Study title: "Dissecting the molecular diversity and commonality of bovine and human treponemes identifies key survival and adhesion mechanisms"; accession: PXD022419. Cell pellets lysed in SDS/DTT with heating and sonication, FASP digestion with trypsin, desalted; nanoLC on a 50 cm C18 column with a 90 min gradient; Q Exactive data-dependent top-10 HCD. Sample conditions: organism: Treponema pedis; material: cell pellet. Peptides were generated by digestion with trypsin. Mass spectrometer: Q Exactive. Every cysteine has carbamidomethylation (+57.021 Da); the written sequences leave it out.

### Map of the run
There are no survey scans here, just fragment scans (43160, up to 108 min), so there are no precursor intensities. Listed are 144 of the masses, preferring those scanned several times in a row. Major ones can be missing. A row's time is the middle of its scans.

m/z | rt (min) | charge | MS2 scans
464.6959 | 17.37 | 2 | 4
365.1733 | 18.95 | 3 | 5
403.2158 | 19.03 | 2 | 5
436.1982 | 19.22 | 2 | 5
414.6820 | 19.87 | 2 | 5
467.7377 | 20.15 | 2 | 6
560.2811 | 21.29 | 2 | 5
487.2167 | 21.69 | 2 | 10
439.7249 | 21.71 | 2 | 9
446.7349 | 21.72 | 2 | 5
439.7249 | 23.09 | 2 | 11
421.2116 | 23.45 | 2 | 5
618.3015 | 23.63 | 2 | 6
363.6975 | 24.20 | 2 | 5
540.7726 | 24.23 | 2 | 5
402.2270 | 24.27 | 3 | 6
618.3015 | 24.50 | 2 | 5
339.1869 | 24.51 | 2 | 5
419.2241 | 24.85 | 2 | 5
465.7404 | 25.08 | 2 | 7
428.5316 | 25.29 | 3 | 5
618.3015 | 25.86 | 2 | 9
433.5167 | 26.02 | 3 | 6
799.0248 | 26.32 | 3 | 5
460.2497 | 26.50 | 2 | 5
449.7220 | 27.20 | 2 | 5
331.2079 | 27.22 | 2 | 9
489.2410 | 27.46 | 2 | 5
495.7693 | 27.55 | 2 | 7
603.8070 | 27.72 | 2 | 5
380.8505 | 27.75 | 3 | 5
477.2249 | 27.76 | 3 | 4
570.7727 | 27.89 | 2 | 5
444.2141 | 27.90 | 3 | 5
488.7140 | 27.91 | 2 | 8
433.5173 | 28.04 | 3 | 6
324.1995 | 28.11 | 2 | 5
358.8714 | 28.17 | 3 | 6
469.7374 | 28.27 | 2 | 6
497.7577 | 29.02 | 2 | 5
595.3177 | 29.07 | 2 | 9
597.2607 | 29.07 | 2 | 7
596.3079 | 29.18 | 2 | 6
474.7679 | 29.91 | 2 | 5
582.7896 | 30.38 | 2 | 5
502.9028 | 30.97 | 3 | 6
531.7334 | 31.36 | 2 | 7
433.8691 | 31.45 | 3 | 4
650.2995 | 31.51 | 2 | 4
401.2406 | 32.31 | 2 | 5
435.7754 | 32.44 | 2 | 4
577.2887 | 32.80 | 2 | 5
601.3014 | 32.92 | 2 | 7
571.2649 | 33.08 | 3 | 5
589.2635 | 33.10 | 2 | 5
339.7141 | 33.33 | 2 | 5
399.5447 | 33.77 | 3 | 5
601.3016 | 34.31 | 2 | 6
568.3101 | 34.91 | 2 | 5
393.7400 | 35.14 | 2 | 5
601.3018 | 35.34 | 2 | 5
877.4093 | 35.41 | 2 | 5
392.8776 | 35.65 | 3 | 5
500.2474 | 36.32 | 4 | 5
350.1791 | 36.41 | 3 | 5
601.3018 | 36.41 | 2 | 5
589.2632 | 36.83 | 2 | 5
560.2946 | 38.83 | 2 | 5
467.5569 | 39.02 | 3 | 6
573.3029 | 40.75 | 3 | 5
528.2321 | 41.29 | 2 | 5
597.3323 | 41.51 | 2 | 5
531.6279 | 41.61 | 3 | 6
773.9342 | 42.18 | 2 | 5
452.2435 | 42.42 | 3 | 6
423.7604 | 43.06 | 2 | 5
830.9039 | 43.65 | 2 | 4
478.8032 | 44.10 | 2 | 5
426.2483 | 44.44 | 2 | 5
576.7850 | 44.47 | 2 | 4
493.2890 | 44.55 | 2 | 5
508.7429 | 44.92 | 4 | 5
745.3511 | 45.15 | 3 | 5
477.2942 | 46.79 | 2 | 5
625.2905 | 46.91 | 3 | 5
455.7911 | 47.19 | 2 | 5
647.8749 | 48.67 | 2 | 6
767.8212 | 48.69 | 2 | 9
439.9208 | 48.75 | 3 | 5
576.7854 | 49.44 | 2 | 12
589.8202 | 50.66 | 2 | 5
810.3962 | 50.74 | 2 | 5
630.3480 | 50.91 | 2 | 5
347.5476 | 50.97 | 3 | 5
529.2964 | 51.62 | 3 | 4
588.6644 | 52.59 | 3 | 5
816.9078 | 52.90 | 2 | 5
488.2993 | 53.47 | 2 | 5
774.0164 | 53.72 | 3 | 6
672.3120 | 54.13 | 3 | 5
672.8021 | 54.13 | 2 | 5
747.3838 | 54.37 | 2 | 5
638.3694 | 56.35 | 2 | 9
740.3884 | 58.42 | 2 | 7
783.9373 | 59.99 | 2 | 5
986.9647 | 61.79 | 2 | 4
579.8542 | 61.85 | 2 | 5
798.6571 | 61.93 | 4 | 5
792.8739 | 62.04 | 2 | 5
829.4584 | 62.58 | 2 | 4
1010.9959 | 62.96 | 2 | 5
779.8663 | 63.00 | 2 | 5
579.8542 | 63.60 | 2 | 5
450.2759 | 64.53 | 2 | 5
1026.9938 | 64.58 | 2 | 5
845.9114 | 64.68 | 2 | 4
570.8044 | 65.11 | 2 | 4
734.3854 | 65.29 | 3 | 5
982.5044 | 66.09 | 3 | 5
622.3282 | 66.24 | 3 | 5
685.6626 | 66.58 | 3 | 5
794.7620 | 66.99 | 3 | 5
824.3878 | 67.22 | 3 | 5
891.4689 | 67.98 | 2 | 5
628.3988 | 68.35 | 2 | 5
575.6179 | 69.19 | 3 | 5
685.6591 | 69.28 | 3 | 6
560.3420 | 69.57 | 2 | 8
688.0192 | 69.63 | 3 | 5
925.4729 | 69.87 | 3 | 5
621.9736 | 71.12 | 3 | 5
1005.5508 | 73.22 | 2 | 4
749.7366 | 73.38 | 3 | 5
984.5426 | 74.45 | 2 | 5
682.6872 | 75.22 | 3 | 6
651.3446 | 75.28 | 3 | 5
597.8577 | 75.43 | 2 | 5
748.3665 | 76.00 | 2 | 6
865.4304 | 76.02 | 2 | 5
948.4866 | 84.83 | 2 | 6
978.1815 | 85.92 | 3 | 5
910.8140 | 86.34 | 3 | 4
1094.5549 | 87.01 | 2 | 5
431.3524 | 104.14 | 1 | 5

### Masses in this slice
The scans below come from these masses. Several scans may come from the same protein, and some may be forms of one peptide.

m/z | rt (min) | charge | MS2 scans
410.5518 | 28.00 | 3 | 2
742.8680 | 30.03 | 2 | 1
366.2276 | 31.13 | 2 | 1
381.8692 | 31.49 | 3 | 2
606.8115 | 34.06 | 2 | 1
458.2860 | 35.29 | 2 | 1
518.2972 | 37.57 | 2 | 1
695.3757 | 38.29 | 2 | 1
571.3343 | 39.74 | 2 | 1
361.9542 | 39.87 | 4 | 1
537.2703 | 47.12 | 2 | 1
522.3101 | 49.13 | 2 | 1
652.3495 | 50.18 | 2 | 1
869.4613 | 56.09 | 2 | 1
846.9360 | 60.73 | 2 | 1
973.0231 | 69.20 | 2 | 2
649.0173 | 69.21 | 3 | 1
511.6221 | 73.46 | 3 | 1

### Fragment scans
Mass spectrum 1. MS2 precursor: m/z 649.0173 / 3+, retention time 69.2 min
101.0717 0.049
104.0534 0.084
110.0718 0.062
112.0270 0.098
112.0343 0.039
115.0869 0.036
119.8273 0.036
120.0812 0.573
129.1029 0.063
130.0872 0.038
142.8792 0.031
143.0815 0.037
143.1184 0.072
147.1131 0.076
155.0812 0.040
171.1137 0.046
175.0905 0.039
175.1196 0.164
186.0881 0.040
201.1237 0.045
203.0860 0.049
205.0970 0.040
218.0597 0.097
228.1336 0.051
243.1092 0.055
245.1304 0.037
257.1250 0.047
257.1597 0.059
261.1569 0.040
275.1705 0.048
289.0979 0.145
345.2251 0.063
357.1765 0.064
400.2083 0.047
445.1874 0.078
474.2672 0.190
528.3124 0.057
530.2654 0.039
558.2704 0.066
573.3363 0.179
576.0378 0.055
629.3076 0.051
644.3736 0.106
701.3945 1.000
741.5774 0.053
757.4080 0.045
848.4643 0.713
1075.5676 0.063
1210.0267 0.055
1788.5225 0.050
Top hit: MANQIAVAANLFGAVEAVR (0.99)
Source protein: 3-hydroxyacid dehydrogenase (TPE_2051, S5ZW25, Treponema pedis)
Fragment annotation:
101.0717 0.049 <Imm-Q>
104.0534 0.084 <Imm-M>
110.0718 0.062 <?>
112.0270 0.098 <?>
112.0343 0.039 <?>
115.0869 0.036 <AA-CO internal>
119.8273 0.036 <?>
120.0812 0.573 <Imm-F>
129.1029 0.063 <?>
130.0872 0.038 <?>
142.8792 0.031 <?>
143.0815 0.037 <AA internal>
143.1184 0.072 <AV-CO internal>
147.1131 0.076 <?>
155.0812 0.040 <?>
171.1137 0.046 <AV internal>
175.0905 0.039 <a(2)>
175.1196 0.164 <y(1)>
186.0881 0.040 <AN internal>
201.1237 0.045 <?>
203.0860 0.049 <b(2)>
205.0970 0.040 <FG internal>
218.0597 0.097 <?>
228.1336 0.051 <NL internal>
243.1092 0.055 <NQ internal>
245.1304 0.037 <?>
257.1250 0.047 <AAN internal>
257.1597 0.059 <y(2)-NH3>
261.1569 0.040 <?>
275.1705 0.048 <?>
289.0979 0.145 <?>
345.2251 0.063 <y(3)>
357.1765 0.064 <GAVE internal>
400.2083 0.047 <?>
445.1874 0.078 <b(4)>
474.2672 0.190 <y(4)>
528.3124 0.057 <?>
530.2654 0.039 <?>
558.2704 0.066 <b(5)>
573.3363 0.179 <y(5)>
576.0378 0.055 <?>
629.3076 0.051 <b(6)>
644.3736 0.106 <y(6)>
701.3945 1.000 <y(7)>
741.5774 0.053 <?>
757.4080 0.045 <?>
848.4643 0.713 <y(8)>
1075.5676 0.063 <?>
1210.0267 0.055 <?>
1788.5225 0.050 <?>

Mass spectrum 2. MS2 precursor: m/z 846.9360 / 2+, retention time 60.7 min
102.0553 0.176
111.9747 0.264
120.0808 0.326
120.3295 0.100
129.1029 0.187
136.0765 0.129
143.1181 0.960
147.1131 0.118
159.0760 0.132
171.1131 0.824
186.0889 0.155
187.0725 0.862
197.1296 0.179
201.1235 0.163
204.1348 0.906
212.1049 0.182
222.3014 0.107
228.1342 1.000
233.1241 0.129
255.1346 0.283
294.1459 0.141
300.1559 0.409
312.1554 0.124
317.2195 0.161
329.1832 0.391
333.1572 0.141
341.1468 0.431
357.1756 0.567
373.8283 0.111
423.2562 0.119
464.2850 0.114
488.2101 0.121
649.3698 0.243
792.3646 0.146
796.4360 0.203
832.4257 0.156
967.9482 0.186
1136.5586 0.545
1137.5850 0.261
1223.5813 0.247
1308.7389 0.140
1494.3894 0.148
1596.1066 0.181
Top hit: GLGEISPNEFGQFIGK (0.99)
Source protein: DNA topoisomerase (ATP-hydrolyzing) (TPE_2771, S6A2B9, Treponema pedis)
Fragment annotation:
102.0553 0.176 <Imm-E>
111.9747 0.264 <?>
120.0808 0.326 <Imm-F>
120.3295 0.100 <?>
129.1029 0.187 <y(1)-H2O>
136.0765 0.129 <?>
143.1181 0.960 <a(2)>
147.1131 0.118 <y(1)>
159.0760 0.132 <GE-CO internal>
171.1131 0.824 <b(2)>
186.0889 0.155 <GQ internal>
187.0725 0.862 <GE internal>
197.1296 0.179 <?>
201.1235 0.163 <IS internal>
204.1348 0.906 <y(2)>
212.1049 0.182 <PN internal>
222.3014 0.107 <?>
228.1342 1.000 <b(3)>
233.1241 0.129 <?>
255.1346 0.283 <?>
294.1459 0.141 <?>
300.1559 0.409 <LGE internal>
312.1554 0.124 <?>
317.2195 0.161 <y(3)>
329.1832 0.391 <a(4)>
333.1572 0.141 <FGQ internal>
341.1468 0.431 <PNE internal>
357.1756 0.567 <b(4)>
373.8283 0.111 <?>
423.2562 0.119 <?>
464.2850 0.114 <y(4)>
488.2101 0.121 <?>
649.3698 0.243 <y(6)>
792.3646 0.146 <?>
796.4360 0.203 <y(7)>
832.4257 0.156 <?>
967.9482 0.186 <?>
1136.5586 0.545 <y(10)>
1137.5850 0.261 <?>
1223.5813 0.247 <?>
1308.7389 0.140 <?>
1494.3894 0.148 <?>
1596.1066 0.181 <?>

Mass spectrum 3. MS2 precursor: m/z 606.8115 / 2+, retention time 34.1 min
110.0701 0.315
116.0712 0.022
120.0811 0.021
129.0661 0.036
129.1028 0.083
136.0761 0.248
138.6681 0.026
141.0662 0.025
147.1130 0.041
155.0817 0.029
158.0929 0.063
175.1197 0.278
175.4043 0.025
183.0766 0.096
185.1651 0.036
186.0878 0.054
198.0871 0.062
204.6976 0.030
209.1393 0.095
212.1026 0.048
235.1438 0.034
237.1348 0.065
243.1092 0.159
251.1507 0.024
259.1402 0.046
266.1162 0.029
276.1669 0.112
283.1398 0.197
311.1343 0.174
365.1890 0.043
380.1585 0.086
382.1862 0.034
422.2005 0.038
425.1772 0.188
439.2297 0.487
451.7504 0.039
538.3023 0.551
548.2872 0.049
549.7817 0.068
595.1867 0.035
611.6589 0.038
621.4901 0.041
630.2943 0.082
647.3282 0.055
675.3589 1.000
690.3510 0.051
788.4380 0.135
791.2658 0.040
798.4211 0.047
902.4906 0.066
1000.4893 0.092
Top hit: [-17.0265]-QAGANLHVYTR (0.99)
Source protein: 3-hydroxyacid dehydrogenase (TPE_2051, S5ZW25, Treponema pedis)
Fragment annotation:
110.0701 0.315 <Imm-H>
116.0712 0.022 <?>
120.0811 0.021 <?>
129.0661 0.036 <AG internal>
129.1028 0.083 <?>
136.0761 0.248 <Imm-Y>
138.6681 0.026 <?>
141.0662 0.025 <?>
147.1130 0.041 <?>
155.0817 0.029 <a(2)>
158.0929 0.063 <y(1)-NH3>
175.1197 0.278 <y(1)>
175.4043 0.025 <?>
183.0766 0.096 <b(2)>
185.1651 0.036 <?>
186.0878 0.054 <AN internal>
198.0871 0.062 <?>
204.6976 0.030 <?>
209.1393 0.095 <HV-CO internal>
212.1026 0.048 <a(3)>
235.1438 0.034 <?>
237.1348 0.065 <HV internal>
243.1092 0.159 <GAN internal>
251.1507 0.024 <LH internal>
259.1402 0.046 <y(2)-NH3>
266.1162 0.029 <?>
276.1669 0.112 <y(2)>
283.1398 0.197 <a(4)>
311.1343 0.174 <b(4)>
365.1890 0.043 <?>
380.1585 0.086 <?>
382.1862 0.034 <?>
422.2005 0.038 <y(3)-NH3>
425.1772 0.188 <b(5)>
439.2297 0.487 <y(3)>
451.7504 0.039 <y(7) 2+>
538.3023 0.551 <y(4)>
548.2872 0.049 <?>
549.7817 0.068 <?>
595.1867 0.035 <?>
611.6589 0.038 <?>
621.4901 0.041 <?>
630.2943 0.082 <?>
647.3282 0.055 <?>
675.3589 1.000 <y(5)>
690.3510 0.051 <?>
788.4380 0.135 <y(6)>
791.2658 0.040 <?>
798.4211 0.047 <?>
902.4906 0.066 <y(7)>
1000.4893 0.092 <?>

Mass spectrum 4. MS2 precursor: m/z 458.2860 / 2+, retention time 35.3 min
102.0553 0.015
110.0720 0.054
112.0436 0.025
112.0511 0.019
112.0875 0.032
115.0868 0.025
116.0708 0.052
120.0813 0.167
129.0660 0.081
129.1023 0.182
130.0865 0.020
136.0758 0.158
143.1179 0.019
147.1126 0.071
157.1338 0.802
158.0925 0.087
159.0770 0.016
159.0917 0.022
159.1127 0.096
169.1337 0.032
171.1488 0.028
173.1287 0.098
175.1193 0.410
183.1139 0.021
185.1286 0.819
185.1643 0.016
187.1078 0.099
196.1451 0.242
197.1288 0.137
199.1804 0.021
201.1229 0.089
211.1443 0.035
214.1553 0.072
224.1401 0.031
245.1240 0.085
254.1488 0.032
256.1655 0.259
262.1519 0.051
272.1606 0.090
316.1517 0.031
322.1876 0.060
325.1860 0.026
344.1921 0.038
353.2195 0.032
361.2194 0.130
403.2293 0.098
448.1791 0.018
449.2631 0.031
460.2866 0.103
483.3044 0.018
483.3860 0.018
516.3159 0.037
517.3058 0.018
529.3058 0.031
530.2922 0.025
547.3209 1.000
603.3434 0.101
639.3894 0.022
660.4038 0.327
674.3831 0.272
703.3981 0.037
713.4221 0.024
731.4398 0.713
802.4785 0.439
Top hit: LAAISVVSR (0.99)
Source protein: Arginine/agmatine antiporter (TPE_1542, S5ZN68, Treponema pedis)
Fragment annotation:
102.0553 0.015 <?>
110.0720 0.054 <?>
112.0436 0.025 <?>
112.0511 0.019 <?>
112.0875 0.032 <Imm-R-NH3>
115.0868 0.025 <?>
116.0708 0.052 <?>
120.0813 0.167 <?>
129.0660 0.081 <?>
129.1023 0.182 <?>
130.0865 0.020 <?>
136.0758 0.158 <?>
143.1179 0.019 <?>
147.1126 0.071 <?>
157.1338 0.802 <a(2)>
158.0925 0.087 <y(1)-NH3>
159.0770 0.016 <?>
159.0917 0.022 <?>
159.1127 0.096 <SV-CO internal>
169.1337 0.032 <?>
171.1488 0.028 <?>
173.1287 0.098 <IS-CO internal>
175.1193 0.410 <y(1)>
183.1139 0.021 <IS-H2O internal>
185.1286 0.819 <b(2)>
185.1643 0.016 <?>
187.1078 0.099 <SV internal>
196.1451 0.242 <?>
197.1288 0.137 <?>
199.1804 0.021 <?>
201.1229 0.089 <IS internal>
211.1443 0.035 <?>
214.1553 0.072 <?>
224.1401 0.031 <?>
245.1240 0.085 <y(2)-NH3>
254.1488 0.032 <AIS-H2O internal>
256.1655 0.259 <b(3)>
262.1519 0.051 <y(2)>
272.1606 0.090 <AIS internal>
316.1517 0.031 <?>
322.1876 0.060 <?>
325.1860 0.026 <?>
344.1921 0.038 <y(3)-NH3>
353.2195 0.032 <?>
361.2194 0.130 <y(3)>
403.2293 0.098 <?>
448.1791 0.018 <?>
449.2631 0.031 <?>
460.2866 0.103 <y(4)>
483.3044 0.018 <?>
483.3860 0.018 <?>
516.3159 0.037 <?>
517.3058 0.018 <?>
529.3058 0.031 <y(5)-H2O>
530.2922 0.025 <y(5)-NH3>
547.3209 1.000 <y(5)>
603.3434 0.101 <?>
639.3894 0.022 <?>
660.4038 0.327 <y(6)>
674.3831 0.272 <?>
703.3981 0.037 <?>
713.4221 0.024 <?>
731.4398 0.713 <y(7)>
802.4785 0.439 <y(8)>
Probable second peptide in the scan: QIASIIDR (2+, m/z 458.27): y(3) at 403.2293 | y(4) at 516.3159 | y(5) at 603.3434 | y(6) at 674.3831

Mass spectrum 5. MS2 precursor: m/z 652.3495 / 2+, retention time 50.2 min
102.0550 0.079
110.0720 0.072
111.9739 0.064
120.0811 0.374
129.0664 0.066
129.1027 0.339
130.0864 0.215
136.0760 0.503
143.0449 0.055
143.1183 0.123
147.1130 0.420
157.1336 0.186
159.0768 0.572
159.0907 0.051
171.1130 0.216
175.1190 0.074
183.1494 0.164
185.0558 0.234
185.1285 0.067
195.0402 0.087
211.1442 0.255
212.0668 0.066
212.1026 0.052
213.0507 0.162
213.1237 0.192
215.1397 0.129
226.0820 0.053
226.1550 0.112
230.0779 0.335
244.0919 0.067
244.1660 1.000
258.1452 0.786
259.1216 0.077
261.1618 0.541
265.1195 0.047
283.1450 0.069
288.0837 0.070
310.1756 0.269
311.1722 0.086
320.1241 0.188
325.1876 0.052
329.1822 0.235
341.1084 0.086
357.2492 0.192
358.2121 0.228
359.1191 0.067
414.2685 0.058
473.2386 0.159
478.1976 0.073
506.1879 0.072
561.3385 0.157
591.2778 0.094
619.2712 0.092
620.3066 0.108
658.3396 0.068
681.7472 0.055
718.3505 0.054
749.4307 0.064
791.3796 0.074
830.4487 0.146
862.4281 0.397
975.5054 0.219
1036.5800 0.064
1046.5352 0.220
Top hit: SAVALADDGFLPK (0.99)
Source protein: Arginine/agmatine antiporter (TPE_1542, S5ZN68, Treponema pedis)
Fragment annotation:
102.0550 0.079 <?>
110.0720 0.072 <?>
111.9739 0.064 <?>
120.0811 0.374 <Imm-F>
129.0664 0.066 <?>
129.1027 0.339 <y(1)-H2O>
130.0864 0.215 <y(1)-NH3>
136.0760 0.503 <?>
143.0449 0.055 <?>
143.1183 0.123 <AV-CO internal>
147.1130 0.420 <y(1)>
157.1336 0.186 <AL-CO internal>
159.0768 0.572 <b(2)>
159.0907 0.051 <?>
171.1130 0.216 <AV internal>
175.1190 0.074 <?>
183.1494 0.164 <LP-CO internal>
185.0558 0.234 <?>
185.1285 0.067 <AL internal>
195.0402 0.087 <?>
211.1442 0.255 <LP internal>
212.0668 0.066 <?>
212.1026 0.052 <?>
213.0507 0.162 <?>
213.1237 0.192 <?>
215.1397 0.129 <?>
226.0820 0.053 <?>
226.1550 0.112 <y(2)-H2O>
230.0779 0.335 <?>
244.0919 0.067 <?>
244.1660 1.000 <y(2)>
258.1452 0.786 <b(3)>
259.1216 0.077 <?>
261.1618 0.541 <FL internal>
265.1195 0.047 <?>
283.1450 0.069 <?>
288.0837 0.070 <DDG internal>
310.1756 0.269 <?>
311.1722 0.086 <b(4)-H2O>
320.1241 0.188 <DGF internal>
325.1876 0.052 <?>
329.1822 0.235 <b(4)>
341.1084 0.086 <?>
357.2492 0.192 <y(3)>
358.2121 0.228 <FLP internal>
359.1191 0.067 <?>
414.2685 0.058 <?>
473.2386 0.159 <?>
478.1976 0.073 <?>
506.1879 0.072 <?>
561.3385 0.157 <y(5)>
591.2778 0.094 <?>
619.2712 0.092 <?>
620.3066 0.108 <?>
658.3396 0.068 <?>
681.7472 0.055 <?>
718.3505 0.054 <?>
749.4307 0.064 <?>
791.3796 0.074 <y(7)>
830.4487 0.146 <?>
862.4281 0.397 <y(8)>
975.5054 0.219 <y(9)>
1036.5800 0.064 <?>
1046.5352 0.220 <y(10)>
Probable second peptide in the scan: DNENPLFYYK (2+, m/z 651.81): b(2) at 230.0779 | y(2) at 310.1756 | b(3) at 359.1191 | y(3) at 473.2386 | y(4) at 620.3066 | y(6) at 830.4487

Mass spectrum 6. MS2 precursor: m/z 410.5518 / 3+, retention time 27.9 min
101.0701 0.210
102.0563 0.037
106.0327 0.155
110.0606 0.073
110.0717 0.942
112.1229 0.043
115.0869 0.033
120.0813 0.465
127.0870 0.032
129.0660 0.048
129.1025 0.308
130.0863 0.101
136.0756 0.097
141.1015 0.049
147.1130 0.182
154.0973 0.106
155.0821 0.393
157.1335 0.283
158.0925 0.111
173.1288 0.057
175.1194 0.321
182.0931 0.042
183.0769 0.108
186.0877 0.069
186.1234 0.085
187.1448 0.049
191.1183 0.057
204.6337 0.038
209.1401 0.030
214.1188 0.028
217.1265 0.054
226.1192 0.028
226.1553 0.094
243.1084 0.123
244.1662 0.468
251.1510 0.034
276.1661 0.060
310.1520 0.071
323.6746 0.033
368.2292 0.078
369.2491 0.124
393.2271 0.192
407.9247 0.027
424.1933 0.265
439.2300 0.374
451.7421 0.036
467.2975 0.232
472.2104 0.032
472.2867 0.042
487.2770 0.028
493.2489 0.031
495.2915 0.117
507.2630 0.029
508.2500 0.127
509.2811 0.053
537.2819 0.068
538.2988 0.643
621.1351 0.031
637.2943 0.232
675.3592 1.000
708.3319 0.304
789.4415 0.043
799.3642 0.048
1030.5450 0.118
Against scan 3, this peptide measures about 17.03 Da heavier. The peaks in common include that scan's y(1), y(2), y(3), y(4), y(5) and y(7) 2+.
Top hit: QAGANLHVYTR (0.99)
Source protein: 3-hydroxyacid dehydrogenase (TPE_2051, S5ZW25, Treponema pedis)
Fragment annotation:
101.0701 0.210 <a(1)>
102.0563 0.037 <?>
106.0327 0.155 <?>
110.0606 0.073 <?>
110.0717 0.942 <Imm-H>
112.1229 0.043 <?>
115.0869 0.033 <?>
120.0813 0.465 <?>
127.0870 0.032 <?>
129.0660 0.048 <AG internal>
129.1025 0.308 <?>
130.0863 0.101 <?>
136.0756 0.097 <Imm-Y>
141.1015 0.049 <?>
147.1130 0.182 <?>
154.0973 0.106 <?>
155.0821 0.393 <?>
157.1335 0.283 <?>
158.0925 0.111 <y(1)-NH3>
173.1288 0.057 <?>
175.1194 0.321 <y(1)>
182.0931 0.042 <b(2)-H2O>
183.0769 0.108 <b(2)-NH3>
186.0877 0.069 <AN internal>
186.1234 0.085 <?>
187.1448 0.049 <?>
191.1183 0.057 <?>
204.6337 0.038 <?>
209.1401 0.030 <?>
214.1188 0.028 <?>
217.1265 0.054 <?>
226.1192 0.028 <?>
226.1553 0.094 <?>
243.1084 0.123 <GAN internal>
244.1662 0.468 <?>
251.1510 0.034 <LH internal>
276.1661 0.060 <y(2)>
310.1520 0.071 <b(4)-H2O>
323.6746 0.033 <?>
368.2292 0.078 <?>
369.2491 0.124 <?>
393.2271 0.192 <?>
407.9247 0.027 <?>
424.1933 0.265 <b(5)-H2O>
439.2300 0.374 <y(3)>
451.7421 0.036 <y(7) 2+>
467.2975 0.232 <?>
472.2104 0.032 <?>
472.2867 0.042 <?>
487.2770 0.028 <?>
493.2489 0.031 <?>
495.2915 0.117 <?>
507.2630 0.029 <y(9)-NH3 2+>
508.2500 0.127 <?>
509.2811 0.053 <?>
537.2819 0.068 <b(6)-H2O>
538.2988 0.643 <y(4)>
621.1351 0.031 <?>
637.2943 0.232 <?>
675.3592 1.000 <y(5)>
708.3319 0.304 <?>
789.4415 0.043 <?>
799.3642 0.048 <?>
1030.5450 0.118 <y(9)>
Probable second peptide in the scan: LAEDFAR (2+, m/z 411.21): y(3) at 393.2271 | y(4) at 508.2500 | y(5) at 637.2943 | y(6) at 708.3319

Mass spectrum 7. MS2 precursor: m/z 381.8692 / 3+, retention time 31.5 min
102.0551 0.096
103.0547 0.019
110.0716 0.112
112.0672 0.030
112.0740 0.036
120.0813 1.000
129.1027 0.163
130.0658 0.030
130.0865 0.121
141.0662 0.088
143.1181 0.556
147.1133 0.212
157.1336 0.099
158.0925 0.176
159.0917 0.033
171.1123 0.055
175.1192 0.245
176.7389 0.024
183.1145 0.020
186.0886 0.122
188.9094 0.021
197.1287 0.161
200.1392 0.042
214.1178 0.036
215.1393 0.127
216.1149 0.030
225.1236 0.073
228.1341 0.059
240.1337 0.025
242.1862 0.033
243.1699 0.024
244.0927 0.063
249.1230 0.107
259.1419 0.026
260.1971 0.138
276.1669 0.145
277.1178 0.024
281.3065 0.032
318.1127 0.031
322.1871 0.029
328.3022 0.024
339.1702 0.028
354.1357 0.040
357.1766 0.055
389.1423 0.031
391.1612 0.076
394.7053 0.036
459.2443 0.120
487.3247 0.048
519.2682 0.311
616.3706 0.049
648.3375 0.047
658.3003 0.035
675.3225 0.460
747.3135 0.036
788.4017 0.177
Top hit: AVNALSEHFR (0.99)
Source protein: DNA topoisomerase (ATP-hydrolyzing) (TPE_2771, S6A2B9, Treponema pedis)
Fragment annotation:
102.0551 0.096 <Imm-E>
103.0547 0.019 <?>
110.0716 0.112 <Imm-H>
112.0672 0.030 <?>
112.0740 0.036 <?>
120.0813 1.000 <Imm-F>
129.1027 0.163 <?>
130.0658 0.030 <?>
130.0865 0.121 <?>
141.0662 0.088 <?>
143.1181 0.556 <a(2)>
147.1133 0.212 <?>
157.1336 0.099 <?>
158.0925 0.176 <y(1)-NH3>
159.0917 0.033 <?>
171.1123 0.055 <b(2)>
175.1192 0.245 <y(1)>
176.7389 0.024 <?>
183.1145 0.020 <?>
186.0886 0.122 <NA internal>
188.9094 0.021 <?>
197.1287 0.161 <?>
200.1392 0.042 <?>
214.1178 0.036 <VN internal>
215.1393 0.127 <?>
216.1149 0.030 <?>
225.1236 0.073 <?>
228.1341 0.059 <?>
240.1337 0.025 <?>
242.1862 0.033 <?>
243.1699 0.024 <?>
244.0927 0.063 <?>
249.1230 0.107 <?>
259.1419 0.026 <?>
260.1971 0.138 <?>
276.1669 0.145 <?>
277.1178 0.024 <?>
281.3065 0.032 <?>
318.1127 0.031 <?>
322.1871 0.029 <y(2)>
328.3022 0.024 <?>
339.1702 0.028 <b(4)-NH3>
354.1357 0.040 <?>
357.1766 0.055 <?>
389.1423 0.031 <?>
391.1612 0.076 <?>
394.7053 0.036 <y(6) 2+>
459.2443 0.120 <y(3)>
487.3247 0.048 <?>
519.2682 0.311 <?>
616.3706 0.049 <?>
648.3375 0.047 <?>
658.3003 0.035 <y(5)-NH3>
675.3225 0.460 <y(5)>
747.3135 0.036 <?>
788.4017 0.177 <y(6)>

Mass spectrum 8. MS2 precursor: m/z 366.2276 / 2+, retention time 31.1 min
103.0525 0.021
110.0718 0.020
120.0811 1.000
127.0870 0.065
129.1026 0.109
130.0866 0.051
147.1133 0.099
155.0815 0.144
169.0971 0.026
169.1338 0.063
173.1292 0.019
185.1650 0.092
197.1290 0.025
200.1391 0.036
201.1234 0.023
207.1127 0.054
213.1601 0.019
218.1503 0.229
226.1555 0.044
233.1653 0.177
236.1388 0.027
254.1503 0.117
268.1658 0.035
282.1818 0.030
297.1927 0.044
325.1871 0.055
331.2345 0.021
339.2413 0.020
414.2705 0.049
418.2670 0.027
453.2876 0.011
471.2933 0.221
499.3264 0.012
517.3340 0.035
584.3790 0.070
Top hit: FLGPVAK (0.99)
Source protein: Arginine/agmatine antiporter (TPE_1542, S5ZN68, Treponema pedis)
Fragment annotation:
103.0525 0.021 <?>
110.0718 0.020 <?>
120.0811 1.000 <Imm-F>
127.0870 0.065 <GP-CO internal>
129.1026 0.109 <y(1)-H2O>
130.0866 0.051 <y(1)-NH3>
147.1133 0.099 <y(1)>
155.0815 0.144 <GP internal>
169.0971 0.026 <?>
169.1338 0.063 <PV-CO internal>
173.1292 0.019 <?>
185.1650 0.092 <?>
197.1290 0.025 <PV internal>
200.1391 0.036 <y(2)-H2O>
201.1234 0.023 <y(2)-NH3>
207.1127 0.054 <?>
213.1601 0.019 <?>
218.1503 0.229 <y(2)>
226.1555 0.044 <?>
233.1653 0.177 <a(2)>
236.1388 0.027 <?>
254.1503 0.117 <GPV internal>
268.1658 0.035 <LGP internal>
282.1818 0.030 <?>
297.1927 0.044 <?>
325.1871 0.055 <GPVA internal>
331.2345 0.021 <?>
339.2413 0.020 <?>
414.2705 0.049 <y(4)>
418.2670 0.027 <?>
453.2876 0.011 <?>
471.2933 0.221 <y(5)>
499.3264 0.012 <?>
517.3340 0.035 <?>
584.3790 0.070 <y(6)>

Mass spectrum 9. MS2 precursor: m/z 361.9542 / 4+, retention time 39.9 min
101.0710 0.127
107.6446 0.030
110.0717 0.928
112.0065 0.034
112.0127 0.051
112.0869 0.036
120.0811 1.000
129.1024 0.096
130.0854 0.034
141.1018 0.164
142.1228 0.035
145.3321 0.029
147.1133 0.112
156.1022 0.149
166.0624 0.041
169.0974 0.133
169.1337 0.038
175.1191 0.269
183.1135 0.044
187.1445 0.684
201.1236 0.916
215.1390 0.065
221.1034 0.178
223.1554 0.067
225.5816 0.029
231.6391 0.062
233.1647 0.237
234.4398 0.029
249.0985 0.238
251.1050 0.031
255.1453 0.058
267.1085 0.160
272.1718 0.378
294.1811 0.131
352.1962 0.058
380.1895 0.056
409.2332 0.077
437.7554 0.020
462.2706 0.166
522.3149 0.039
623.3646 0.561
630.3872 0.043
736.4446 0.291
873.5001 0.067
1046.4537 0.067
Top hit: DITIEHITIHPR (0.99)
Source protein: Lipoprotein (TPE_1772, S6A499, Treponema pedis)
Fragment annotation:
101.0710 0.127 <?>
107.6446 0.030 <?>
110.0717 0.928 <Imm-H>
112.0065 0.034 <?>
112.0127 0.051 <?>
112.0869 0.036 <Imm-R-NH3>
120.0811 1.000 <?>
129.1024 0.096 <?>
130.0854 0.034 <?>
141.1018 0.164 <?>
142.1228 0.035 <?>
145.3321 0.029 <?>
147.1133 0.112 <?>
156.1022 0.149 <?>
166.0624 0.041 <?>
169.0974 0.133 <?>
169.1337 0.038 <?>
175.1191 0.269 <y(1)>
183.1135 0.044 <?>
187.1445 0.684 <IT-CO internal>
201.1236 0.916 <a(2)>
215.1390 0.065 <IT internal>
221.1034 0.178 <?>
223.1554 0.067 <?>
225.5816 0.029 <?>
231.6391 0.062 <?>
233.1647 0.237 <?>
234.4398 0.029 <?>
249.0985 0.238 <EH-H2O internal>
251.1050 0.031 <?>
255.1453 0.058 <y(2)-NH3>
267.1085 0.160 <EH internal>
272.1718 0.378 <y(2)>
294.1811 0.131 <?>
352.1962 0.058 <HIT internal>
380.1895 0.056 <?>
409.2332 0.077 <y(3)>
437.7554 0.020 <?>
462.2706 0.166 <?>
522.3149 0.039 <y(4)>
623.3646 0.561 <y(5)>
630.3872 0.043 <?>
736.4446 0.291 <y(6)>
873.5001 0.067 <y(7)>
1046.4537 0.067 <?>

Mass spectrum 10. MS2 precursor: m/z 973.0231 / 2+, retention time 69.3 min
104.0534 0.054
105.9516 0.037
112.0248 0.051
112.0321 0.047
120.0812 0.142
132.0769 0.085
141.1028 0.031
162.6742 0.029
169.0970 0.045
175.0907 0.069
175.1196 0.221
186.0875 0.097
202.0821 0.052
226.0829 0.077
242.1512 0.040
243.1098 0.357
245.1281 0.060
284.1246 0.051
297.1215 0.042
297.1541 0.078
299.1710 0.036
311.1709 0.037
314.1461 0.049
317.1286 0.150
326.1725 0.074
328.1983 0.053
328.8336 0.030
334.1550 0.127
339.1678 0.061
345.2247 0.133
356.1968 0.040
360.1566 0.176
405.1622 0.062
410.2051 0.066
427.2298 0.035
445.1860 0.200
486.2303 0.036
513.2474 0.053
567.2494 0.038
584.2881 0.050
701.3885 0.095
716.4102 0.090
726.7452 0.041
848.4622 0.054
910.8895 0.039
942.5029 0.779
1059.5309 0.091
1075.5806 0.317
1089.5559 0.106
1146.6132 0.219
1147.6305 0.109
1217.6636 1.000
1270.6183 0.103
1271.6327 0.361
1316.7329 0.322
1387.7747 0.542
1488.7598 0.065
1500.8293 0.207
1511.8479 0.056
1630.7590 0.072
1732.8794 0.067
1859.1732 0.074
Same neutral mass as scan 1, at another charge and at about the same time. The peaks in common include that scan's b(4), y(1), y(3), y(7) and y(8).
Top hit: MANQIAVAANLFGAVEAVR (0.99)
Source protein: 3-hydroxyacid dehydrogenase (TPE_2051, S5ZW25, Treponema pedis)
Fragment annotation:
104.0534 0.054 <Imm-M>
105.9516 0.037 <?>
112.0248 0.051 <?>
112.0321 0.047 <?>
120.0812 0.142 <Imm-F>
132.0769 0.085 <?>
141.1028 0.031 <?>
162.6742 0.029 <?>
169.0970 0.045 <?>
175.0907 0.069 <a(2)>
175.1196 0.221 <y(1)>
186.0875 0.097 <AN internal>
202.0821 0.052 <?>
226.0829 0.077 <?>
242.1512 0.040 <QI internal>
243.1098 0.357 <NQ internal>
245.1281 0.060 <?>
284.1246 0.051 <?>
297.1215 0.042 <?>
297.1541 0.078 <?>
299.1710 0.036 <ANL internal>
311.1709 0.037 <?>
314.1461 0.049 <ANQ internal>
317.1286 0.150 <b(3)>
326.1725 0.074 <?>
328.1983 0.053 <y(3)-NH3>
328.8336 0.030 <?>
334.1550 0.127 <?>
339.1678 0.061 <?>
345.2247 0.133 <y(3)>
356.1968 0.040 <?>
360.1566 0.176 <?>
405.1622 0.062 <?>
410.2051 0.066 <?>
427.2298 0.035 <ANQI internal>
445.1860 0.200 <b(4)>
486.2303 0.036 <?>
513.2474 0.053 <?>
567.2494 0.038 <?>
584.2881 0.050 <?>
701.3885 0.095 <y(7)>
716.4102 0.090 <?>
726.7452 0.041 <?>
848.4622 0.054 <y(8)>
910.8895 0.039 <?>
942.5029 0.779 <?>
1059.5309 0.091 <?>
1075.5806 0.317 <y(10)>
1089.5559 0.106 <?>
1146.6132 0.219 <y(11)>
1147.6305 0.109 <?>
1217.6636 1.000 <y(12)>
1270.6183 0.103 <?>
1271.6327 0.361 <?>
1316.7329 0.322 <y(13)>
1387.7747 0.542 <y(14)>
1488.7598 0.065 <?>
1500.8293 0.207 <y(15)>
1511.8479 0.056 <?>
1630.7590 0.072 <?>
1732.8794 0.067 <?>
1859.1732 0.074 <?>

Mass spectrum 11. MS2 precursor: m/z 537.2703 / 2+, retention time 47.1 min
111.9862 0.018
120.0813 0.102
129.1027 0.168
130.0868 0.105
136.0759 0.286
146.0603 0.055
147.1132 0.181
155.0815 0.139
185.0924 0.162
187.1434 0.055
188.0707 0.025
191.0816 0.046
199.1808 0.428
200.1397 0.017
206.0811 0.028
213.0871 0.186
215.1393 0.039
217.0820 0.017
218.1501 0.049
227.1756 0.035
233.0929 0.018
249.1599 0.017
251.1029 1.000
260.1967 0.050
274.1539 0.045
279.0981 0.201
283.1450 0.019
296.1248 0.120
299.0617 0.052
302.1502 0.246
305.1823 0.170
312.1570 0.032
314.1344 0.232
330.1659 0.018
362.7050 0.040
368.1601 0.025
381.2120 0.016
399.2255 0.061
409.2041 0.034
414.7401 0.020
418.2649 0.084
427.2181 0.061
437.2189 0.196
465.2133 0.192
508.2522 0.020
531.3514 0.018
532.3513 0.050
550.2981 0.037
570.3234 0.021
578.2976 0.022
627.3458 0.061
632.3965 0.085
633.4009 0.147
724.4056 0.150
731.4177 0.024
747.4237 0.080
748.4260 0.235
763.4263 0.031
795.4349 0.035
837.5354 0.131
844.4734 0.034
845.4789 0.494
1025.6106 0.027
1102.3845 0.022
Top hit: DYAPGFYIK (0.99)
Source protein: 3-hydroxyacid dehydrogenase (TPE_2051, S5ZW25, Treponema pedis)
Fragment annotation:
111.9862 0.018 <?>
120.0813 0.102 <Imm-F>
129.1027 0.168 <y(1)-H2O>
130.0868 0.105 <y(1)-NH3>
136.0759 0.286 <Imm-Y>
146.0603 0.055 <?>
147.1132 0.181 <y(1)>
155.0815 0.139 <?>
185.0924 0.162 <?>
187.1434 0.055 <?>
188.0707 0.025 <?>
191.0816 0.046 <?>
199.1808 0.428 <?>
200.1397 0.017 <?>
206.0811 0.028 <?>
213.0871 0.186 <?>
215.1393 0.039 <?>
217.0820 0.017 <?>
218.1501 0.049 <?>
227.1756 0.035 <?>
233.0929 0.018 <?>
249.1599 0.017 <?>
251.1029 1.000 <a(2)>
260.1967 0.050 <y(2)>
274.1539 0.045 <?>
279.0981 0.201 <b(2)>
283.1450 0.019 <?>
296.1248 0.120 <?>
299.0617 0.052 <?>
302.1502 0.246 <PGF internal>
305.1823 0.170 <?>
312.1570 0.032 <?>
314.1344 0.232 <?>
330.1659 0.018 <?>
362.7050 0.040 <y(6) 2+>
368.1601 0.025 <GFY internal>
381.2120 0.016 <?>
399.2255 0.061 <?>
409.2041 0.034 <?>
414.7401 0.020 <?>
418.2649 0.084 <?>
427.2181 0.061 <?>
437.2189 0.196 <?>
465.2133 0.192 <PGFY internal>
508.2522 0.020 <?>
531.3514 0.018 <?>
532.3513 0.050 <?>
550.2981 0.037 <?>
570.3234 0.021 <y(4)>
578.2976 0.022 <PGFYI internal>
627.3458 0.061 <y(5)>
632.3965 0.085 <?>
633.4009 0.147 <?>
724.4056 0.150 <y(6)>
731.4177 0.024 <?>
747.4237 0.080 <?>
748.4260 0.235 <?>
763.4263 0.031 <?>
795.4349 0.035 <y(7)>
837.5354 0.131 <?>
844.4734 0.034 <?>
845.4789 0.494 <?>
1025.6106 0.027 <?>
1102.3845 0.022 <?>

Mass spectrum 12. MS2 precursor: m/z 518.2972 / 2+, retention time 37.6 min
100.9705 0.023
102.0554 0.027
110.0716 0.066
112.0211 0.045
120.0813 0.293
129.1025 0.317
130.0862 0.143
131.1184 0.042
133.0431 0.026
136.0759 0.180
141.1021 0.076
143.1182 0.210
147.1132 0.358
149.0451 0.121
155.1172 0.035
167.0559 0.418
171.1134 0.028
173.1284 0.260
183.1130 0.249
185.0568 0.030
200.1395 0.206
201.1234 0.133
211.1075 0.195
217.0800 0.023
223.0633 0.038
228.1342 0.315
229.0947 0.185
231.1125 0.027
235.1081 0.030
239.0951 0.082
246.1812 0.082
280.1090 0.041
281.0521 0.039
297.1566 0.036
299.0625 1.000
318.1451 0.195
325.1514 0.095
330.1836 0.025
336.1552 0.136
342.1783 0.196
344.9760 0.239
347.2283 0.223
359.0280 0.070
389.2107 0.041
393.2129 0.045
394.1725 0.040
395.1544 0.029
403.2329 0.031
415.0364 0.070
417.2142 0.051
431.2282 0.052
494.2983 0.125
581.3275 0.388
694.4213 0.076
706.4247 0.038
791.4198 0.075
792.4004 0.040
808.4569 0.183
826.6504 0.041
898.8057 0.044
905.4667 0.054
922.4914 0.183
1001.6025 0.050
Top hit: INNISFTVK (0.99)
Source protein: Lipoprotein (TPE_1772, S6A499, Treponema pedis)
Fragment annotation:
100.9705 0.023 <?>
102.0554 0.027 <?>
110.0716 0.066 <?>
112.0211 0.045 <?>
120.0813 0.293 <Imm-F>
129.1025 0.317 <y(1)-H2O>
130.0862 0.143 <y(1)-NH3>
131.1184 0.042 <?>
133.0431 0.026 <?>
136.0759 0.180 <?>
141.1021 0.076 <?>
143.1182 0.210 <?>
147.1132 0.358 <y(1)>
149.0451 0.121 <?>
155.1172 0.035 <?>
167.0559 0.418 <?>
171.1134 0.028 <?>
173.1284 0.260 <?>
183.1130 0.249 <?>
185.0568 0.030 <?>
200.1395 0.206 <a(2)>
201.1234 0.133 <?>
211.1075 0.195 <b(2)-NH3>
217.0800 0.023 <?>
223.0633 0.038 <?>
228.1342 0.315 <b(2)>
229.0947 0.185 <?>
231.1125 0.027 <?>
235.1081 0.030 <?>
239.0951 0.082 <?>
246.1812 0.082 <y(2)>
280.1090 0.041 <?>
281.0521 0.039 <?>
297.1566 0.036 <?>
299.0625 1.000 <?>
318.1451 0.195 <SFT-H2O internal>
325.1514 0.095 <b(3)-NH3>
330.1836 0.025 <?>
336.1552 0.136 <SFT internal>
342.1783 0.196 <b(3)>
344.9760 0.239 <?>
347.2283 0.223 <y(3)>
359.0280 0.070 <?>
389.2107 0.041 <?>
393.2129 0.045 <?>
394.1725 0.040 <?>
395.1544 0.029 <?>
403.2329 0.031 <?>
415.0364 0.070 <?>
417.2142 0.051 <?>
431.2282 0.052 <?>
494.2983 0.125 <y(4)>
581.3275 0.388 <y(5)>
694.4213 0.076 <y(6)>
706.4247 0.038 <?>
791.4198 0.075 <y(7)-NH3>
792.4004 0.040 <?>
808.4569 0.183 <y(7)>
826.6504 0.041 <?>
898.8057 0.044 <?>
905.4667 0.054 <y(8)-NH3>
922.4914 0.183 <y(8)>
1001.6025 0.050 <?>

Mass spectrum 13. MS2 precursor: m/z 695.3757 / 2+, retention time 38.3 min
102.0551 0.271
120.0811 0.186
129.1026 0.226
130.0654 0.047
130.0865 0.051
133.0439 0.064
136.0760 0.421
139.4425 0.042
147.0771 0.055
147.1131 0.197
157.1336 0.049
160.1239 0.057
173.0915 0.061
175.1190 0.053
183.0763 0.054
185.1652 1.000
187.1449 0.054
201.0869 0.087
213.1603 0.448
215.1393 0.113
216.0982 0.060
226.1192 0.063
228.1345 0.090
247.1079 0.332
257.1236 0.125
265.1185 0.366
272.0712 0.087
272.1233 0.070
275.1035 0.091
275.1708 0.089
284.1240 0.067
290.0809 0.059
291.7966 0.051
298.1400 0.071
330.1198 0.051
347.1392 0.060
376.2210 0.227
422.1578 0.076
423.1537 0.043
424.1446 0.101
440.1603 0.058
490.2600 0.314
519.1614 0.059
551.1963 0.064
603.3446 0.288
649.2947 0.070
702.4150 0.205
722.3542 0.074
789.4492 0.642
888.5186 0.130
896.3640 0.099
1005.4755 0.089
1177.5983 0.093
Top hit: LVECVSVINTGAK (0.99)
Source protein: DNA topoisomerase (ATP-hydrolyzing) (TPE_2771, S6A2B9, Treponema pedis)
Fragment annotation:
102.0551 0.271 <Imm-E>
120.0811 0.186 <?>
129.1026 0.226 <y(1)-H2O>
130.0654 0.047 <?>
130.0865 0.051 <y(1)-NH3>
133.0439 0.064 <Imm-C(cam)>
136.0760 0.421 <?>
139.4425 0.042 <?>
147.0771 0.055 <?>
147.1131 0.197 <y(1)>
157.1336 0.049 <?>
160.1239 0.057 <?>
173.0915 0.061 <?>
175.1190 0.053 <?>
183.0763 0.054 <?>
185.1652 1.000 <a(2)>
187.1449 0.054 <?>
201.0869 0.087 <?>
213.1603 0.448 <b(2)>
215.1393 0.113 <?>
216.0982 0.060 <NT internal>
226.1192 0.063 <?>
228.1345 0.090 <IN internal>
247.1079 0.332 <?>
257.1236 0.125 <?>
265.1185 0.366 <?>
272.0712 0.087 <EC-H2O internal>
272.1233 0.070 <?>
275.1035 0.091 <?>
275.1708 0.089 <y(3)>
284.1240 0.067 <?>
290.0809 0.059 <EC internal>
291.7966 0.051 <?>
298.1400 0.071 <?>
330.1198 0.051 <?>
347.1392 0.060 <CVS internal>
376.2210 0.227 <y(4)>
422.1578 0.076 <?>
423.1537 0.043 <?>
424.1446 0.101 <?>
440.1603 0.058 <?>
490.2600 0.314 <y(5)>
519.1614 0.059 <?>
551.1963 0.064 <?>
603.3446 0.288 <y(6)>
649.2947 0.070 <?>
702.4150 0.205 <y(7)>
722.3542 0.074 <?>
789.4492 0.642 <y(8)>
888.5186 0.130 <y(9)>
896.3640 0.099 <?>
1005.4755 0.089 <?>
1177.5983 0.093 <y(11)>

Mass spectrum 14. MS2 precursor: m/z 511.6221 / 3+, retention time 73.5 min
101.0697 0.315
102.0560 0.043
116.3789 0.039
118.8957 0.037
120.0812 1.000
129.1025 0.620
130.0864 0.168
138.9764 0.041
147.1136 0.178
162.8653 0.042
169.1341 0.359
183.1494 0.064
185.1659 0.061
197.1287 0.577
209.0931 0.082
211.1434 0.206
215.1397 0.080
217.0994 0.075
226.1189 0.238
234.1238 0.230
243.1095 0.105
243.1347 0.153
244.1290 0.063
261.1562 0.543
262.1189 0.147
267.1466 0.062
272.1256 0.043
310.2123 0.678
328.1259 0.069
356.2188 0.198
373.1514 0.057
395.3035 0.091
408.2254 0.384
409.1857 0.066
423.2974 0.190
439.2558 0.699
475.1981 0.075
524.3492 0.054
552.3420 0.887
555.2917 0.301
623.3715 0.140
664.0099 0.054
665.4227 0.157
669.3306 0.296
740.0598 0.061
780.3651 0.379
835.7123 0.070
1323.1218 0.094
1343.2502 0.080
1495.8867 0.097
Top hit: IPVLELAQNFFNK (0.99)
Source protein: 3-hydroxyacid dehydrogenase (TPE_2051, S5ZW25, Treponema pedis)
Fragment annotation:
101.0697 0.315 <Imm-Q>
102.0560 0.043 <Imm-E>
116.3789 0.039 <?>
118.8957 0.037 <?>
120.0812 1.000 <Imm-F>
129.1025 0.620 <y(1)-H2O>
130.0864 0.168 <y(1)-NH3>
138.9764 0.041 <?>
147.1136 0.178 <y(1)>
162.8653 0.042 <?>
169.1341 0.359 <PV-CO internal>
183.1494 0.064 <a(2)>
185.1659 0.061 <?>
197.1287 0.577 <PV internal>
209.0931 0.082 <?>
211.1434 0.206 <b(2)>
215.1397 0.080 <LE-CO internal>
217.0994 0.075 <?>
226.1189 0.238 <?>
234.1238 0.230 <NF-CO internal>
243.1095 0.105 <QN internal>
243.1347 0.153 <LE internal>
244.1290 0.063 <y(2)-NH3>
261.1562 0.543 <y(2)>
262.1189 0.147 <NF internal>
267.1466 0.062 <?>
272.1256 0.043 <?>
310.2123 0.678 <b(3)>
328.1259 0.069 <?>
356.2188 0.198 <LEL internal>
373.1514 0.057 <?>
395.3035 0.091 <a(4)>
408.2254 0.384 <y(3)>
409.1857 0.066 <NFF internal>
423.2974 0.190 <b(4)>
439.2558 0.699 <PVLE internal>
475.1981 0.075 <?>
524.3492 0.054 <?>
552.3420 0.887 <b(5)>
555.2917 0.301 <y(4)>
623.3715 0.140 <?>
664.0099 0.054 <?>
665.4227 0.157 <b(6)>
669.3306 0.296 <y(5)>
740.0598 0.061 <?>
780.3651 0.379 <y(6)-NH3>
835.7123 0.070 <?>
1323.1218 0.094 <?>
1343.2502 0.080 <?>
1495.8867 0.097 <?>

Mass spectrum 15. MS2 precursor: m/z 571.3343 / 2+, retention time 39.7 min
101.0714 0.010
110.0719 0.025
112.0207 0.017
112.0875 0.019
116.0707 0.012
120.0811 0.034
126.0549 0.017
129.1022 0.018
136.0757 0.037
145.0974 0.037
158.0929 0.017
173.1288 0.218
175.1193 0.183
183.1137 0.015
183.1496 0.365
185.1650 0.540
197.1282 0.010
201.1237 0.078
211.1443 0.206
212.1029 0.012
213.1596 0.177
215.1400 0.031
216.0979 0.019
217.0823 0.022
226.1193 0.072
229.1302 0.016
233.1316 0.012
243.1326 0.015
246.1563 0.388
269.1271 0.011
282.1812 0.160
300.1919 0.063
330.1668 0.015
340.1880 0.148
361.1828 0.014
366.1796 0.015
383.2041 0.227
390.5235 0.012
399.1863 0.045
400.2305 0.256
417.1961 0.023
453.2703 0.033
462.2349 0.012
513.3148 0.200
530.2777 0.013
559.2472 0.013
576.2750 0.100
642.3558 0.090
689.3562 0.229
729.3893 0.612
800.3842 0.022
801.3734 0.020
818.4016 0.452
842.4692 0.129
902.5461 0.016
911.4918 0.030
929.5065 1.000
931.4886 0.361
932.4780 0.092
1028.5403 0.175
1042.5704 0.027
Top hit: VISISEIPQR (0.99)
Source protein: Lipoprotein (TPE_1772, S6A499, Treponema pedis)
Fragment annotation:
101.0714 0.010 <Imm-Q>
110.0719 0.025 <?>
112.0207 0.017 <?>
112.0875 0.019 <Imm-R-NH3>
116.0707 0.012 <?>
120.0811 0.034 <?>
126.0549 0.017 <?>
129.1022 0.018 <?>
136.0757 0.037 <?>
145.0974 0.037 <?>
158.0929 0.017 <y(1)-NH3>
173.1288 0.218 <IS-CO internal>
175.1193 0.183 <y(1)>
183.1137 0.015 <IS-H2O internal>
183.1496 0.365 <?>
185.1650 0.540 <a(2)>
197.1282 0.010 <?>
201.1237 0.078 <IS internal>
211.1443 0.206 <?>
212.1029 0.012 <?>
213.1596 0.177 <b(2)>
215.1400 0.031 <EI-CO internal>
216.0979 0.019 <?>
217.0823 0.022 <SE internal>
226.1193 0.072 <PQ internal>
229.1302 0.016 <?>
233.1316 0.012 <?>
243.1326 0.015 <EI internal>
246.1563 0.388 <?>
269.1271 0.011 <?>
282.1812 0.160 <b(3)-H2O>
300.1919 0.063 <b(3)>
330.1668 0.015 <ISE internal>
340.1880 0.148 <EIP internal>
361.1828 0.014 <?>
366.1796 0.015 <?>
383.2041 0.227 <y(3)-NH3>
390.5235 0.012 <?>
399.1863 0.045 <?>
400.2305 0.256 <y(3)>
417.1961 0.023 <SISE internal>
453.2703 0.033 <?>
462.2349 0.012 <?>
513.3148 0.200 <y(4)>
530.2777 0.013 <?>
559.2472 0.013 <?>
576.2750 0.100 <?>
642.3558 0.090 <y(5)>
689.3562 0.229 <?>
729.3893 0.612 <y(6)>
800.3842 0.022 <?>
801.3734 0.020 <?>
818.4016 0.452 <?>
842.4692 0.129 <y(7)>
902.5461 0.016 <?>
911.4918 0.030 <y(8)-H2O>
929.5065 1.000 <y(8)>
931.4886 0.361 <?>
932.4780 0.092 <?>
1028.5403 0.175 <?>
1042.5704 0.027 <?>
Probable second peptide in the scan: IPLELNTDAR (2+, m/z 571.32): b(2) at 211.1443 | y(2) at 246.1563 | y(3) at 361.1828 | b(4) at 453.2703 | y(5) at 576.2750 | y(6) at 689.3562 | y(7) at 818.4016 | y(8) at 931.4886 | y(9) at 1028.5403

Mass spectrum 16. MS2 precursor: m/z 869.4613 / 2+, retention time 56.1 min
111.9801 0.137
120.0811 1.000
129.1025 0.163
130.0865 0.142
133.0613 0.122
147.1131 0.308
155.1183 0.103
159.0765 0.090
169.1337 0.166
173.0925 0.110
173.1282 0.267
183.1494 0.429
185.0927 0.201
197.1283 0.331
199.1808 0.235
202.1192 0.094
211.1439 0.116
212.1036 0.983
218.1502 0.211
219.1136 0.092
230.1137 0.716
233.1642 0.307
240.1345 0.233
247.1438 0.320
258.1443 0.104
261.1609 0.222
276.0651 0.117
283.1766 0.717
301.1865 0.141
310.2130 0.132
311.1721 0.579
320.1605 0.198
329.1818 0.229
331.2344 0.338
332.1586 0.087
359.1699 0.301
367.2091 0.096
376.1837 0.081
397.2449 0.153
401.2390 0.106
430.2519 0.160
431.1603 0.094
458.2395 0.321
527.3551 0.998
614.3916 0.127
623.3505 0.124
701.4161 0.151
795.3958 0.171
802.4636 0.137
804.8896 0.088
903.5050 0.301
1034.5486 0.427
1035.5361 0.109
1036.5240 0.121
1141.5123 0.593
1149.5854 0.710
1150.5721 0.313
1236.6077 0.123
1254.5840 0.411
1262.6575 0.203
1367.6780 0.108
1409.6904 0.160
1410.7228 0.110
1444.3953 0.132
Top hit: AGTVFIDMTTSSPVLAK (0.99)
Source protein: 3-hydroxyacid dehydrogenase (TPE_2051, S5ZW25, Treponema pedis)
Fragment annotation:
111.9801 0.137 <?>
120.0811 1.000 <Imm-F>
129.1025 0.163 <y(1)-H2O>
130.0865 0.142 <y(1)-NH3>
133.0613 0.122 <?>
147.1131 0.308 <y(1)>
155.1183 0.103 <?>
159.0765 0.090 <GT internal>
169.1337 0.166 <PV-CO internal>
173.0925 0.110 <?>
173.1282 0.267 <?>
183.1494 0.429 <?>
185.0927 0.201 <SP internal>
197.1283 0.331 <PV internal>
199.1808 0.235 <?>
202.1192 0.094 <a(3)>
211.1439 0.116 <?>
212.1036 0.983 <b(3)-H2O>
218.1502 0.211 <y(2)>
219.1136 0.092 <?>
230.1137 0.716 <b(3)>
233.1642 0.307 <FI-CO internal>
240.1345 0.233 <GTV-H2O internal>
247.1438 0.320 <VF internal>
258.1443 0.104 <GTV internal>
261.1609 0.222 <FI internal>
276.0651 0.117 <?>
283.1766 0.717 <?>
301.1865 0.141 <a(4)>
310.2130 0.132 <PVL internal>
311.1721 0.579 <b(4)-H2O>
320.1605 0.198 <?>
329.1818 0.229 <b(4)>
331.2344 0.338 <y(3)>
332.1586 0.087 <?>
359.1699 0.301 <?>
367.2091 0.096 <?>
376.1837 0.081 <FID internal>
397.2449 0.153 <SPVL internal>
401.2390 0.106 <?>
430.2519 0.160 <?>
431.1603 0.094 <?>
458.2395 0.321 <b(5)-H2O>
527.3551 0.998 <y(5)>
614.3916 0.127 <y(6)>
623.3505 0.124 <?>
701.4161 0.151 <y(7)>
795.3958 0.171 <?>
802.4636 0.137 <y(8)>
804.8896 0.088 <?>
903.5050 0.301 <y(9)>
1034.5486 0.427 <y(10)>
1035.5361 0.109 <?>
1036.5240 0.121 <?>
1141.5123 0.593 <?>
1149.5854 0.710 <y(11)>
1150.5721 0.313 <?>
1236.6077 0.123 <?>
1254.5840 0.411 <?>
1262.6575 0.203 <y(12)>
1367.6780 0.108 <?>
1409.6904 0.160 <?>
1410.7228 0.110 <?>
1444.3953 0.132 <?>

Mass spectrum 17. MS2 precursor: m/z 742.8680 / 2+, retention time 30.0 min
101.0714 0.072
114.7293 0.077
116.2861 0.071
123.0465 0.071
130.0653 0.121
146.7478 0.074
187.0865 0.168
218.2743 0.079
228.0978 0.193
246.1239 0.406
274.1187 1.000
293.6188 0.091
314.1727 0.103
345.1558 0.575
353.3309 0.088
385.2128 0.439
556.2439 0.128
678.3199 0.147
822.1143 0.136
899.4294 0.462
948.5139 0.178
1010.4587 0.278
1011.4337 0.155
Top hit: SWALQGGAGSGQHTK (0.90)
Source protein: 3-hydroxyacid dehydrogenase (TPE_2051, S5ZW25, Treponema pedis)
Fragment annotation:
101.0714 0.072 <Imm-Q>
114.7293 0.077 <?>
116.2861 0.071 <?>
123.0465 0.071 <?>
130.0653 0.121 <?>
146.7478 0.074 <?>
187.0865 0.168 <?>
218.2743 0.079 <?>
228.0978 0.193 <?>
246.1239 0.406 <a(2)>
274.1187 1.000 <b(2)>
293.6188 0.091 <?>
314.1727 0.103 <?>
345.1558 0.575 <b(3)>
353.3309 0.088 <?>
385.2128 0.439 <y(3)>
556.2439 0.128 <?>
678.3199 0.147 <?>
822.1143 0.136 <?>
899.4294 0.462 <y(10)>
948.5139 0.178 <?>
1010.4587 0.278 <y(11)-NH3>
1011.4337 0.155 <?>

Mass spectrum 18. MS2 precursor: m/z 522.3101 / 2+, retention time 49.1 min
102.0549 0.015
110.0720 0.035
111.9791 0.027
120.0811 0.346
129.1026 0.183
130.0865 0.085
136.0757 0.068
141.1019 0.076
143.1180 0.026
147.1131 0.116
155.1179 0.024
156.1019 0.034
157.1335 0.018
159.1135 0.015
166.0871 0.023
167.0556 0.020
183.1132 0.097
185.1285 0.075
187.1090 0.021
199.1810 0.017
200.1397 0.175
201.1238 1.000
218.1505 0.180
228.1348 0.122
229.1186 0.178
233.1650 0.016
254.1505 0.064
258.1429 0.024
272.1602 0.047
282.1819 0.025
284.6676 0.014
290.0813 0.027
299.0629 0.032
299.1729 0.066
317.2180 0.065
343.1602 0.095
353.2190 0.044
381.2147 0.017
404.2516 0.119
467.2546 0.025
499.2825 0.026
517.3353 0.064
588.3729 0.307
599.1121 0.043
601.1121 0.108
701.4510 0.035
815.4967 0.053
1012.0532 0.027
Top hit: DLNIALSVAK (0.99)
Source protein: 3-hydroxyacid dehydrogenase (TPE_2051, S5ZW25, Treponema pedis)
Fragment annotation:
102.0549 0.015 <?>
110.0720 0.035 <?>
111.9791 0.027 <?>
120.0811 0.346 <?>
129.1026 0.183 <y(1)-H2O>
130.0865 0.085 <y(1)-NH3>
136.0757 0.068 <?>
141.1019 0.076 <?>
143.1180 0.026 <?>
147.1131 0.116 <y(1)>
155.1179 0.024 <?>
156.1019 0.034 <?>
157.1335 0.018 <IA-CO internal>
159.1135 0.015 <SV-CO internal>
166.0871 0.023 <?>
167.0556 0.020 <?>
183.1132 0.097 <?>
185.1285 0.075 <IA internal>
187.1090 0.021 <SV internal>
199.1810 0.017 <?>
200.1397 0.175 <y(2)-H2O>
201.1238 1.000 <a(2)>
218.1505 0.180 <y(2)>
228.1348 0.122 <LN internal>
229.1186 0.178 <b(2)>
233.1650 0.016 <?>
254.1505 0.064 <ALS-H2O internal>
258.1429 0.024 <SVA internal>
272.1602 0.047 <ALS internal>
282.1819 0.025 <?>
284.6676 0.014 <?>
290.0813 0.027 <?>
299.0629 0.032 <?>
299.1729 0.066 <NIA internal>
317.2180 0.065 <y(3)>
343.1602 0.095 <b(3)>
353.2190 0.044 <?>
381.2147 0.017 <?>
404.2516 0.119 <y(4)>
467.2546 0.025 <?>
499.2825 0.026 <?>
517.3353 0.064 <y(5)>
588.3729 0.307 <y(6)>
599.1121 0.043 <?>
601.1121 0.108 <?>
701.4510 0.035 <y(7)>
815.4967 0.053 <y(8)>
1012.0532 0.027 <?>

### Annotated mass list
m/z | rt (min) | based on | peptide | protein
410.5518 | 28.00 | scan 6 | QAGANLHVYTR | 3-hydroxyacid dehydrogenase (S5ZW25)
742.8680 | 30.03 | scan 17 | SWALQGGAGSGQHTK | 3-hydroxyacid dehydrogenase (S5ZW25)
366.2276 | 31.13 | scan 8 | FLGPVAK | Arginine/agmatine antiporter (S5ZN68)
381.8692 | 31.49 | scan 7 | AVNALSEHFR | DNA topoisomerase (ATP-hydrolyzing) (S6A2B9)
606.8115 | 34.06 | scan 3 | [-17.0265]-QAGANLHVYTR | 3-hydroxyacid dehydrogenase (S5ZW25)
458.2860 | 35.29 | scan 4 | LAAISVVSR | Arginine/agmatine antiporter (S5ZN68)
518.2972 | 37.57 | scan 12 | INNISFTVK | Lipoprotein (S6A499)
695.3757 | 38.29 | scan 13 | LVECVSVINTGAK | DNA topoisomerase (ATP-hydrolyzing) (S6A2B9)
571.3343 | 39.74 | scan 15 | VISISEIPQR | Lipoprotein (S6A499)
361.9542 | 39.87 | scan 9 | DITIEHITIHPR | Lipoprotein (S6A499)
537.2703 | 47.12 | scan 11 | DYAPGFYIK | 3-hydroxyacid dehydrogenase (S5ZW25)
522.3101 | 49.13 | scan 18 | DLNIALSVAK | 3-hydroxyacid dehydrogenase (S5ZW25)
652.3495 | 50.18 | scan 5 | SAVALADDGFLPK | Arginine/agmatine antiporter (S5ZN68)
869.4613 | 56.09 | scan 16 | AGTVFIDMTTSSPVLAK | 3-hydroxyacid dehydrogenase (S5ZW25)
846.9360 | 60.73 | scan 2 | GLGEISPNEFGQFIGK | DNA topoisomerase (ATP-hydrolyzing) (S6A2B9)
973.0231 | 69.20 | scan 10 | MANQIAVAANLFGAVEAVR | 3-hydroxyacid dehydrogenase (S5ZW25)
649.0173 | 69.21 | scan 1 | MANQIAVAANLFGAVEAVR | 3-hydroxyacid dehydrogenase (S5ZW25)
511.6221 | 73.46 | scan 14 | IPVLELAQNFFNK | 3-hydroxyacid dehydrogenase (S5ZW25)

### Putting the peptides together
- Scans 1, 3, 6, 10, 11, 14, 16, 17 and 18: 7 peptides of 3-hydroxyacid dehydrogenase (TPE_2051, S5ZW25, Treponema pedis). These scans cover residues 26-36, 91-107, 161-194, 231-239, 244-253 and 259-271 of its 292 residues.
- Scans 2, 7 and 13: 3 peptides of DNA topoisomerase (ATP-hydrolyzing) (TPE_2771, S6A2B9, Treponema pedis). These scans cover residues 93-105, 124-133 and 550-565 of its 609 residues.
- Scans 4, 5 and 8: 3 peptides of Arginine/agmatine antiporter (TPE_1542, S5ZN68, Treponema pedis). These scans cover residues 265-271, 296-308 and 342-350 of its 424 residues.
- Scans 9, 12 and 15: 3 peptides of Lipoprotein (TPE_1772, S6A499, Treponema pedis). These scans cover residues 99-110, 155-163 and 203-212 of its 257 residues.